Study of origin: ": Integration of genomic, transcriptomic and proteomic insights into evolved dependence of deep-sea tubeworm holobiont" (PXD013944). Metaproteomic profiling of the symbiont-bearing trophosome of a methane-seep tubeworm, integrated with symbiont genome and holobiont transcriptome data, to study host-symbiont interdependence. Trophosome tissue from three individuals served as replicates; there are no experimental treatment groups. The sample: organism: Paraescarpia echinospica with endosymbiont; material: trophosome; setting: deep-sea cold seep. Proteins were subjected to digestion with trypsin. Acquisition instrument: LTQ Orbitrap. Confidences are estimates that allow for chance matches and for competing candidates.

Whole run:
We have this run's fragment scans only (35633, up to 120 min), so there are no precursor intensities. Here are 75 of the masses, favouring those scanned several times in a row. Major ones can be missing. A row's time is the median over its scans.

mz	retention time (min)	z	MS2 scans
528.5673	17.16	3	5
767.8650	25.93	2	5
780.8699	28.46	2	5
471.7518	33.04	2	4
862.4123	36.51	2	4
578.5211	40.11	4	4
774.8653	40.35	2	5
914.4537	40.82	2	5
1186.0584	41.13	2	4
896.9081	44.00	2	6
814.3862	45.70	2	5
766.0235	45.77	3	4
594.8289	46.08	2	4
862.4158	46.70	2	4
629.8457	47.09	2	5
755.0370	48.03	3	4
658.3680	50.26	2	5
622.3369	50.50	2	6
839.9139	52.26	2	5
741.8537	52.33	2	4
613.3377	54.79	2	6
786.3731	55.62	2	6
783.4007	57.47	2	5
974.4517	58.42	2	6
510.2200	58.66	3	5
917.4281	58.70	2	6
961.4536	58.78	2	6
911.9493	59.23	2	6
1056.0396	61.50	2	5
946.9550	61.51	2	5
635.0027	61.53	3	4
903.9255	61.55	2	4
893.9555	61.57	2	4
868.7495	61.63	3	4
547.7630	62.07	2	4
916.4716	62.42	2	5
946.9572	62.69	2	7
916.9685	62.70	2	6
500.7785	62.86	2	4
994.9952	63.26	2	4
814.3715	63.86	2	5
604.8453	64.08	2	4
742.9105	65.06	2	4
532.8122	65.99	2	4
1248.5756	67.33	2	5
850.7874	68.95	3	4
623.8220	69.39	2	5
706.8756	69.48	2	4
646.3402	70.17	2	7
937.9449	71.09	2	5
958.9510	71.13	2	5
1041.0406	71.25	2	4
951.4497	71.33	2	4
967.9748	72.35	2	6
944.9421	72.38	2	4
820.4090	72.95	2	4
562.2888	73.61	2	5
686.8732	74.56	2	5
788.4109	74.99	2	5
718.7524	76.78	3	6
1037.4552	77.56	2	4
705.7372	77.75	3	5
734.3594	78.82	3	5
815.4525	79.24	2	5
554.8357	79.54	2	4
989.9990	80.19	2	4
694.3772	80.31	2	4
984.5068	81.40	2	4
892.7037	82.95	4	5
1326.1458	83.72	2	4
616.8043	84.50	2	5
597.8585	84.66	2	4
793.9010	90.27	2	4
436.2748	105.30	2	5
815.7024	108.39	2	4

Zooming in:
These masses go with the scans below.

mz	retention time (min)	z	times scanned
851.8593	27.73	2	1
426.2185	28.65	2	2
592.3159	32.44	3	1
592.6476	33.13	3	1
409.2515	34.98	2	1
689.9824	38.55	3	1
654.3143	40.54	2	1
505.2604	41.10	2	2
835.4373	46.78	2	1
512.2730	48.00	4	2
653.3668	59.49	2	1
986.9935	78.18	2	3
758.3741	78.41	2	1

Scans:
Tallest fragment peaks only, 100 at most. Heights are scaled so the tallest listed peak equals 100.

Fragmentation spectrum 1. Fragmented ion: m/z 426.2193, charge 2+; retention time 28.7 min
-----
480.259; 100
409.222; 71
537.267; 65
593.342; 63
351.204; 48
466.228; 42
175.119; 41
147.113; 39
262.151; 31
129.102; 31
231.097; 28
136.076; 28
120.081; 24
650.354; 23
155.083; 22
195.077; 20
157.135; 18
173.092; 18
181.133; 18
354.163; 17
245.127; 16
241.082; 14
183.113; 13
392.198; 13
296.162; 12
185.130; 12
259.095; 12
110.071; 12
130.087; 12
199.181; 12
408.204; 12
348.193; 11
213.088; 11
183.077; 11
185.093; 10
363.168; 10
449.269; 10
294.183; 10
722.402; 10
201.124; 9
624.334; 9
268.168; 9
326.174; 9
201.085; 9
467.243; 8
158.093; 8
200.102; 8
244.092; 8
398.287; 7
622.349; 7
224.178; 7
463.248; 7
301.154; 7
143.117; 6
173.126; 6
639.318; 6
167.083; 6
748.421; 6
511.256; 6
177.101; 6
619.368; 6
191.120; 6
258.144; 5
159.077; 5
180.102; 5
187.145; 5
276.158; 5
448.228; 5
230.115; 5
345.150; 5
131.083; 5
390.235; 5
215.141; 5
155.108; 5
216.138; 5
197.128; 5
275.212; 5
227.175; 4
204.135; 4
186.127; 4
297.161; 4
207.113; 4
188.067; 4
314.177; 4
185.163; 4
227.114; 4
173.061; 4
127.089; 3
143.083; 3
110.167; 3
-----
Matches:
#1 EALADGFK isolated at M+1 (90%)
#2 EELAFSR (5%)
Another sequence also explains some of the peaks.
Ions assigned (first sequence): {"y5": 537.267, "y3": 351.204, "y4": 466.228, "y1": 147.113, "y1-H2O": 129.102, "immonium F": 120.081, "y6": 650.354, "a2": 173.092, "b3-H2O": 296.162, "y1-NH3": 130.087, "b2-H2O": 183.077, "y2": 294.183, "b2": 201.085, "ADG internal": 244.092, "b3": 314.177}

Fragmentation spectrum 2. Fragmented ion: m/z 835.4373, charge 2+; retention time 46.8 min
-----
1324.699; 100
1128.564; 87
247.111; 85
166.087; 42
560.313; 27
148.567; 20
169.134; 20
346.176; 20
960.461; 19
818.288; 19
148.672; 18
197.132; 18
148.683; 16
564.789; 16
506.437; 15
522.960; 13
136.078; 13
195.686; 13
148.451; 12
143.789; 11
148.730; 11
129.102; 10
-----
Matches:
#1 VM(+15.99)VPVPAGVEDGQTVR (90%)
Ions assigned: {"y13": 1324.699, "y11": 1128.564, "b2": 247.111, "y5": 560.313, "b3": 346.176, "y9": 960.461, "y11(2+)": 564.789}

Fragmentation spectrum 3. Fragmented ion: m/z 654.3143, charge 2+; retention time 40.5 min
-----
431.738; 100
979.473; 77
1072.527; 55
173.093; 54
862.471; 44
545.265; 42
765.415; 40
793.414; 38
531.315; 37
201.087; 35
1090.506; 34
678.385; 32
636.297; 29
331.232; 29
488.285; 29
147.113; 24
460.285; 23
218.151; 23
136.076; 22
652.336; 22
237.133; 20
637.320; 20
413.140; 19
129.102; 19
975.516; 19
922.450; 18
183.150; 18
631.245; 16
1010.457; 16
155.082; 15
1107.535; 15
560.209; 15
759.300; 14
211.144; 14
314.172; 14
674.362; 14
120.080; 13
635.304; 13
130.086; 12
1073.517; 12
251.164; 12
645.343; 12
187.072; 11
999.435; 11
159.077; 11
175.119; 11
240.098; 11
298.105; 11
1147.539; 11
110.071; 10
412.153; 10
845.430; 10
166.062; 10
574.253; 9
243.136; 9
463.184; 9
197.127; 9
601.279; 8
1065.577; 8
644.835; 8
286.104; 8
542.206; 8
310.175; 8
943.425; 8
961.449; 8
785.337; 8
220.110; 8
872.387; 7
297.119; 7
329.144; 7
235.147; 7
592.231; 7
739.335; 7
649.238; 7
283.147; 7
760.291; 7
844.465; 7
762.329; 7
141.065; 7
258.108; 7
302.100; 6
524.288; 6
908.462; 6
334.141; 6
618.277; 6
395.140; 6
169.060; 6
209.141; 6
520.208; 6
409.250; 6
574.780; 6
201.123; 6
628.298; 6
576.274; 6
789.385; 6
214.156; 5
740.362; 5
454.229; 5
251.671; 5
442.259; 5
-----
Matches:
#1 AEQGEDFAELAK (99%)
Ions assigned: {"y9": 979.473, "a2": 173.093, "y10-H2O(2+)": 545.265, "y7": 793.414, "y5": 531.315, "b2": 201.087, "y10-NH3": 1090.506, "y6": 678.385, "y3": 331.232, "y1": 147.113, "y4": 460.285, "y2": 218.151, "y1-H2O": 129.102, "y8": 922.450, "y10": 1107.535, "b7-H2O": 759.300, "AEL internal": 314.172, "immonium F": 120.080, "y1-NH3": 130.086, "EDFA internal": 463.184, "y9-H2O": 961.449, "b3": 329.144, "b7-NH3": 760.291, "GED internal": 302.100, "DFA internal": 334.141, "y2-NH3": 201.123, "y4-H2O": 442.259}

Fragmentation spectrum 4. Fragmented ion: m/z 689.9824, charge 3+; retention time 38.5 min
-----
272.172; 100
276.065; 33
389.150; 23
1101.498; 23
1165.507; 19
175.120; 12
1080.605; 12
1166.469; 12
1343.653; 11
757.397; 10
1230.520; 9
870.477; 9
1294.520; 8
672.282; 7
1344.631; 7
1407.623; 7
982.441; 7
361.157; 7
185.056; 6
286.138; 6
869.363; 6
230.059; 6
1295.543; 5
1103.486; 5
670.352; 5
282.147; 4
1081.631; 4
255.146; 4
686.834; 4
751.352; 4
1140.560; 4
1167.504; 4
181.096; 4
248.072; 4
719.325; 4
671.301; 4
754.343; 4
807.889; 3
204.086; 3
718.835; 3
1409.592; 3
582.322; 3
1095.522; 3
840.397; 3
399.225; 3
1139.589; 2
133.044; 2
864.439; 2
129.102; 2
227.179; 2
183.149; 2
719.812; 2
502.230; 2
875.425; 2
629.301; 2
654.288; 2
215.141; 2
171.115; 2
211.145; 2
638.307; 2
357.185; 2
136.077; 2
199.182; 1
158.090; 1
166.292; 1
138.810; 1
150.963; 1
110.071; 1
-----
Matches:
#1 C(+57.02)DILEPATM(+15.99)QGYERDPR isolated at M+1 (85%)
Ions assigned: {"y2": 272.172, "b2": 276.065, "b3": 389.150, "y1": 175.120, "a3": 361.157, "y2-NH3": 255.146, "y12-CH4SO(2+)": 686.834, "a2": 248.072, "y12(2+)": 718.835, "a1": 133.044, "b4": 502.230, "immonium Y": 136.077}

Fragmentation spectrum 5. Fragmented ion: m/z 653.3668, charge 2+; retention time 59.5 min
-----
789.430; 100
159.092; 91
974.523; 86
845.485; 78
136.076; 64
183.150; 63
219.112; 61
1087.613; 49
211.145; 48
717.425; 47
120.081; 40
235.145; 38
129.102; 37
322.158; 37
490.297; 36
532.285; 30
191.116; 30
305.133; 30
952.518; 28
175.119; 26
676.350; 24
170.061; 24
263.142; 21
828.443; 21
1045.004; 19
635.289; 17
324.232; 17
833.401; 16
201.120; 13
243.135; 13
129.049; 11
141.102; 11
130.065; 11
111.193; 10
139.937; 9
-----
Matches:
#1 FALEQNITTLR (95%)
Ions assigned: {"y8": 974.523, "y7": 845.485, "b2": 219.112, "y9": 1087.613, "y6": 717.425, "immonium F": 120.081, "y4": 490.297, "a2": 191.116, "y1": 175.119}

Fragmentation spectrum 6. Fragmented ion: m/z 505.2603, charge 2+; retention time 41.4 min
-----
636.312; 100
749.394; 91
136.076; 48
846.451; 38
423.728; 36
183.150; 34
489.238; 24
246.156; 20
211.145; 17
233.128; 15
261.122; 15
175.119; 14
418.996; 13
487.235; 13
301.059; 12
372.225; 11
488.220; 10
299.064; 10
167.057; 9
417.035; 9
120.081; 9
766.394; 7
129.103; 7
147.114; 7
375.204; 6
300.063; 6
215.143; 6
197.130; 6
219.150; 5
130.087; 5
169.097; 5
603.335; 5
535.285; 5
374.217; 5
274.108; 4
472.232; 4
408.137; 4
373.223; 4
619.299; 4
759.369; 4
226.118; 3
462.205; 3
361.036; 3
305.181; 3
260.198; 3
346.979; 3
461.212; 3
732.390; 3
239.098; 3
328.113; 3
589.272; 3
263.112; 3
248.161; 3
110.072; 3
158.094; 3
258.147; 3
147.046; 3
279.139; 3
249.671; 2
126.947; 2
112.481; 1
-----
Matches:
#1 YPLFNEAR (99%)
Ions assigned: {"y5": 636.312, "y6": 749.394, "immonium Y": 136.076, "y7": 846.451, "y7(2+)": 423.728, "PL-CO internal": 183.150, "y4": 489.238, "y2": 246.156, "PL internal": 211.145, "a2": 233.128, "b2": 261.122, "y1": 175.119, "immonium F": 120.081, "y3": 375.204, "y1-NH3": 158.094}

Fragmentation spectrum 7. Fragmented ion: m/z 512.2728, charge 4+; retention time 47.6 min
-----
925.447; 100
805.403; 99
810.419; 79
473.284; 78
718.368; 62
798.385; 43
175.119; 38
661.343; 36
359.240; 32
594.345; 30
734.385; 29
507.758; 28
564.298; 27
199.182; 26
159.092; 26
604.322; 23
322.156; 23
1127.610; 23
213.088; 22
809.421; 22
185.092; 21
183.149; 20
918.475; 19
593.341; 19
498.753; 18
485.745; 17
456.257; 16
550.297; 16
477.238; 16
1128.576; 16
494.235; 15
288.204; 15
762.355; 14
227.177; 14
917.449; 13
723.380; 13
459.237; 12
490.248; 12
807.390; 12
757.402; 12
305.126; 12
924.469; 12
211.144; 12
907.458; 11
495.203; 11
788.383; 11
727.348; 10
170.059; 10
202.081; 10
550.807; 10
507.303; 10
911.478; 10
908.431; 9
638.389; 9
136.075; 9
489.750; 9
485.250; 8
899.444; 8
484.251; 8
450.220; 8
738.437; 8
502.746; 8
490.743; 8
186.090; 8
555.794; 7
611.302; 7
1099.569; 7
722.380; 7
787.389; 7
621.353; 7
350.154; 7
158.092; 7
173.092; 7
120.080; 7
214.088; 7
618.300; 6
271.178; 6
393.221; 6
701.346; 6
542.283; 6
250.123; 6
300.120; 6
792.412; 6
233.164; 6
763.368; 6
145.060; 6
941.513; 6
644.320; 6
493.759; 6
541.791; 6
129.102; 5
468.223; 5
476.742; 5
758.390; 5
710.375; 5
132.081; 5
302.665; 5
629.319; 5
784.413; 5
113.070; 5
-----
Matches: none found

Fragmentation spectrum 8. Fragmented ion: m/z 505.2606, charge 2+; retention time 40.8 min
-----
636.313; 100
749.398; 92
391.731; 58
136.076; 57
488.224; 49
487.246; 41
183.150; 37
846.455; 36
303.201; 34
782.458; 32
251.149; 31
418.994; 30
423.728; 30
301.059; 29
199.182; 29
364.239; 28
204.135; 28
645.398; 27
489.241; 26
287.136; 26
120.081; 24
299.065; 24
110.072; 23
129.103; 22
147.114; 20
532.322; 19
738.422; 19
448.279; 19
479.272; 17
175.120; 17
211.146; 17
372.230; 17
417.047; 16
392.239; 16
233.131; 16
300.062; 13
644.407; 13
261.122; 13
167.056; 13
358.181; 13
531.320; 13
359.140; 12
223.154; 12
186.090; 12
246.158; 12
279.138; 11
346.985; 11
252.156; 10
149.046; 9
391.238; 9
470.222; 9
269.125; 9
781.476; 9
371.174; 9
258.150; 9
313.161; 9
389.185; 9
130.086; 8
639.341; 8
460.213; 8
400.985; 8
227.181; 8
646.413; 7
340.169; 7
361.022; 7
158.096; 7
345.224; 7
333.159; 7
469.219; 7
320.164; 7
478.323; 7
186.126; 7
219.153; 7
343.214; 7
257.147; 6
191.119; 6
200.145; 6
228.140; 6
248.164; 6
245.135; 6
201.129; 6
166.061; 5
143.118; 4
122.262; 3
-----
Same precursor as scan 6. The peaks in common include that scan's b2, y1, y2, y4, y5, y6, y7 and y7(2+).
Matches:
#1 YPLFNEAR (98%)
Ions assigned: {"y5": 636.313, "y6": 749.398, "immonium Y": 136.076, "y7": 846.455, "y7(2+)": 423.728, "y4": 489.241, "immonium F": 120.081, "y1": 175.120, "a2": 233.131, "b2": 261.122, "y2": 246.158, "y1-NH3": 158.096}

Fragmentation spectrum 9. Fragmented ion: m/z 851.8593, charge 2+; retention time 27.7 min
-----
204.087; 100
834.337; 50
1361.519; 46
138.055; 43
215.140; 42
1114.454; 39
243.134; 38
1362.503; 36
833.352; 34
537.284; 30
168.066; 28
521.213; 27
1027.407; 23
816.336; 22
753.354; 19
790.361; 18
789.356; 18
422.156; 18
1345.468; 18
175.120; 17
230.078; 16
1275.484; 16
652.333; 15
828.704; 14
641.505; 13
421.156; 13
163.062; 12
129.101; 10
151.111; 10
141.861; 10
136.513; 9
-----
Matches:
#1 ELVSC(+57.02)SNC(+57.02)TDYQAR (85%)
Ions assigned: {"y11": 1361.519, "a2": 215.140, "y9": 1114.454, "b2": 243.134, "y4": 537.284, "y8": 1027.407, "y6": 753.354, "y1": 175.120}

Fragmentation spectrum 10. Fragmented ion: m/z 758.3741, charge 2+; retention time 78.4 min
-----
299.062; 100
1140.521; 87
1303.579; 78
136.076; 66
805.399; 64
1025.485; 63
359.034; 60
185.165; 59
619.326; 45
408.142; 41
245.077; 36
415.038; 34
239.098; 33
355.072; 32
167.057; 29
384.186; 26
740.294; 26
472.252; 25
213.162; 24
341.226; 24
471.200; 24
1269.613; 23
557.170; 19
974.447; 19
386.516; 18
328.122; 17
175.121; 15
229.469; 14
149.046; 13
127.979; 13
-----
Matches:
#1 LVYN(+0.98)GYWFAPER (90%)
Ions assigned: {"y9": 1140.521, "y10": 1303.579, "immonium Y": 136.076, "y6": 805.399, "y8": 1025.485, "a2": 185.165, "y5": 619.326, "y3-NH3": 384.186, "y4": 472.252, "b2": 213.162, "y1": 175.121}

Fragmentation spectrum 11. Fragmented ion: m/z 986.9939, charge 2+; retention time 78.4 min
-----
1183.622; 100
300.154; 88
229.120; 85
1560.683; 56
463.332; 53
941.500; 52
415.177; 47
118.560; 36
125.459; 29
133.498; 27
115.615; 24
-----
Matches:
#1 VEALC(+57.02)DTPIDIISTGPDR isolated at M+1 (60%)
Ions assigned: {"y11": 1183.622, "b3": 300.154, "b2": 229.120}

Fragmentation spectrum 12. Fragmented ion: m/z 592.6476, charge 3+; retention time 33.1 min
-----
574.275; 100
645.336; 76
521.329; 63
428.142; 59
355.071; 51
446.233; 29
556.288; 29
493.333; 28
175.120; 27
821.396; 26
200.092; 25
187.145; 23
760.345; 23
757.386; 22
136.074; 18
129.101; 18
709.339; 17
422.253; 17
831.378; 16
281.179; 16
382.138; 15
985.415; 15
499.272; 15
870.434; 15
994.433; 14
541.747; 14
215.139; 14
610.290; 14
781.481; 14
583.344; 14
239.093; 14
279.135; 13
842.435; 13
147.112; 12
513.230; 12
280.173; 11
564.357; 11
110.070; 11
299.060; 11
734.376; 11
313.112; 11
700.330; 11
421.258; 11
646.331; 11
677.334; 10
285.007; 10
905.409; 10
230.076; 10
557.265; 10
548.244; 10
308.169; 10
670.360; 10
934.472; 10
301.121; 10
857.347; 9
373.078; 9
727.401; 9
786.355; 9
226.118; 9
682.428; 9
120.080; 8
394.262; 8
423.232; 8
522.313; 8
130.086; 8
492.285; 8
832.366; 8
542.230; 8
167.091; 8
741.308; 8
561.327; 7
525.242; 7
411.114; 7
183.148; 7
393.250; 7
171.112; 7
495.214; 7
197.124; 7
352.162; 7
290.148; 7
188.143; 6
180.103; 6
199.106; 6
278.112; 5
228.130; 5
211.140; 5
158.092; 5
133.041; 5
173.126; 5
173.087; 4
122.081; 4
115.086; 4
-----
Matches:
#1 RLNDGM(+15.99)GAYVVHSVIK isolated at M+1 (70%)
Ions assigned: {"b5": 556.288, "b7": 760.345, "immonium Y": 136.074, "y1-H2O": 129.101, "b8": 831.378, "b4": 499.272, "b9": 994.433, "y4-NH3(2+)": 215.139, "y7": 781.481, "y1": 147.112, "immonium H": 110.070, "b13-NH3(2+)": 700.330, "y6": 682.428, "y1-NH3": 130.086, "b6(2+)": 352.162}

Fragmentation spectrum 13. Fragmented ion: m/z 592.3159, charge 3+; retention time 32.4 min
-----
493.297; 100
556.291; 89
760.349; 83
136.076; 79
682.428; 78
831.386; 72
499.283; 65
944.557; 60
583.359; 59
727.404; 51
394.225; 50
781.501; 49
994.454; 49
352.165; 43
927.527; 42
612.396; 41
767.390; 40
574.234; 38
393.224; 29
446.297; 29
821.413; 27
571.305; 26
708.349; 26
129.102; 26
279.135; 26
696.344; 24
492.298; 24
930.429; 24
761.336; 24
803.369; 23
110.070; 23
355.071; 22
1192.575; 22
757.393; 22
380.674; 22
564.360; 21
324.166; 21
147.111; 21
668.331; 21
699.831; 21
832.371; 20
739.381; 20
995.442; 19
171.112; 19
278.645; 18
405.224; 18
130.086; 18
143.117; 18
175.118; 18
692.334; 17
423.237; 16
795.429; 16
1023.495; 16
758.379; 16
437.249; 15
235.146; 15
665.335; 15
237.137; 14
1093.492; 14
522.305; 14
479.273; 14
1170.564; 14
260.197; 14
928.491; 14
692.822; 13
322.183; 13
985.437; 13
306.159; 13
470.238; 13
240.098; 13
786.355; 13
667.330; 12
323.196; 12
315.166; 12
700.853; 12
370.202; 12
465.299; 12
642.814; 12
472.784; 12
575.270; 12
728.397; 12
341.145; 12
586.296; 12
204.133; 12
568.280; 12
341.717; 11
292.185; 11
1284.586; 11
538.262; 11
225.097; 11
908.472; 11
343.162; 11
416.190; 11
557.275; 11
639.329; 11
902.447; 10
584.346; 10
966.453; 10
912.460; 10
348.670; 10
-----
Matches:
#1 RLNDGM(+15.99)GAYVVHSVIK (99%)
Ions assigned: {"b5": 556.291, "b7": 760.349, "immonium Y": 136.076, "y6": 682.428, "b8": 831.386, "y8": 944.557, "y5": 583.359, "y7": 781.501, "b9": 994.454, "b6(2+)": 352.165, "y8-NH3": 927.527, "y4": 446.297, "y1-H2O": 129.102, "y13(2+)": 696.344, "immonium H": 110.070, "b11": 1192.575, "b7(2+)": 380.674, "VHS internal": 324.166, "y1": 147.111, "b13-H2O(2+)": 699.831, "b5(2+)": 278.645, "y1-NH3": 130.086, "VVHS internal": 423.237, "b14(2+)": 758.379, "HSVI internal": 437.249, "b12(2+)": 665.335, "VH internal": 237.137, "b10": 1093.492, "y2": 260.197, "VHS-H2O internal": 306.159, "y8(2+)": 472.784, "y6(2+)": 341.717, "y5(2+)": 292.185, "b10-H2O(2+)": 538.262, "b6-H2O(2+)": 343.162, "b8(2+)": 416.190, "a9": 966.453}

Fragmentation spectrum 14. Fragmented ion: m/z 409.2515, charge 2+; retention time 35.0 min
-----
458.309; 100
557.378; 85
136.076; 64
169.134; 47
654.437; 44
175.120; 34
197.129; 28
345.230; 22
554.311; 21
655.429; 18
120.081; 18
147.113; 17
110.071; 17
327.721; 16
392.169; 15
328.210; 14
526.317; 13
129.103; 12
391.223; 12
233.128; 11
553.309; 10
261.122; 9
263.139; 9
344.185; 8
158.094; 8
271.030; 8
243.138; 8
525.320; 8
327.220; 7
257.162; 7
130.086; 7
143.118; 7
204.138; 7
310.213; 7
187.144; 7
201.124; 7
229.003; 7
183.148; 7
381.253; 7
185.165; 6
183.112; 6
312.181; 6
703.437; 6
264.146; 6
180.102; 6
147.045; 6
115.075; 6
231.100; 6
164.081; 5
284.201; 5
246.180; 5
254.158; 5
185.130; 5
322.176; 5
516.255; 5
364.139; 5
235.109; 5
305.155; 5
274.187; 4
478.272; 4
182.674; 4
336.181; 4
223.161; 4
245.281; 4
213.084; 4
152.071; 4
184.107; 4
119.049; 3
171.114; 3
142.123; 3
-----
Matches:
#1 YPVLAVR (99%)
Ions assigned: {"y4": 458.309, "y5": 557.378, "immonium Y": 136.076, "PV-CO internal": 169.134, "y6": 654.437, "y1": 175.120, "PV internal": 197.129, "y3": 345.230, "y6(2+)": 327.721, "a2": 233.128, "b2": 261.122, "y1-NH3": 158.094, "y2-NH3": 257.162, "AV-CO internal": 143.118, "PVL internal": 310.213, "PVLA internal": 381.253, "LA internal": 185.130, "y2": 274.187, "AV internal": 171.114}

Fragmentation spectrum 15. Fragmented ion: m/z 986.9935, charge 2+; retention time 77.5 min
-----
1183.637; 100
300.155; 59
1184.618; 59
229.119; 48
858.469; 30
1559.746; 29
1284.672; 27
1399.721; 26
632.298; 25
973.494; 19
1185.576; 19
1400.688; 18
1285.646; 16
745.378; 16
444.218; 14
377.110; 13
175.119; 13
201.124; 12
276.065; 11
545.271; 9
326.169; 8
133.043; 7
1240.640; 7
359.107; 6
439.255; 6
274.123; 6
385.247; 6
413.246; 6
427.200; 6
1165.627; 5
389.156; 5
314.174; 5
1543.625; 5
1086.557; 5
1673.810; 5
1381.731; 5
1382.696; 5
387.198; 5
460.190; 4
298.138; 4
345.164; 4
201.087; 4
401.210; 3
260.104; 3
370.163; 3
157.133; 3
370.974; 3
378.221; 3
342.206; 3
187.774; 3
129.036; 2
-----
Matches:
#1 VEALC(+57.02)DTPIDIISTGPDR isolated at M+1 (99%)
Ions assigned: {"y11": 1183.637, "b3": 300.155, "b2": 229.119, "y8": 858.469, "y14": 1559.746, "y12": 1284.672, "y13": 1399.721, "y6": 632.298, "y9": 973.494, "y7": 745.378, "y4": 444.218, "C(+57.02)DT internal": 377.110, "y1": 175.119, "a2": 201.124, "C(+57.02)D internal": 276.065, "y5": 545.271, "PID internal": 326.169, "immonium C(cam)": 133.043, "PIDI internal": 439.255, "LC(+57.02) internal": 274.123, "a4": 385.247, "b4": 413.246, "y4-NH3": 427.200, "y11-H2O": 1165.627, "y13-NH3": 1382.696, "y3": 387.198, "EA internal": 201.087}

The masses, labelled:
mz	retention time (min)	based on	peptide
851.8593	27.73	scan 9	ELVSC(+57.02)SNC(+57.02)TDYQAR
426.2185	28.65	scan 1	EALADGFK isolated at M+1
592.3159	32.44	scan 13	RLNDGM(+15.99)GAYVVHSVIK
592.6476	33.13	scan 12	RLNDGM(+15.99)GAYVVHSVIK isolated at M+1 (uncertain)
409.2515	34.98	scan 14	YPVLAVR
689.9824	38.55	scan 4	C(+57.02)DILEPATM(+15.99)QGYERDPR isolated at M+1
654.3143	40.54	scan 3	AEQGEDFAELAK
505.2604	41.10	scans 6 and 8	YPLFNEAR
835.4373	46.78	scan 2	VM(+15.99)VPVPAGVEDGQTVR
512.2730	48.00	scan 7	unassigned
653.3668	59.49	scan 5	FALEQNITTLR
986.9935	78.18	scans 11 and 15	VEALC(+57.02)DTPIDIISTGPDR isolated at M+1
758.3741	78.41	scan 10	LVYN(+0.98)GYWFAPER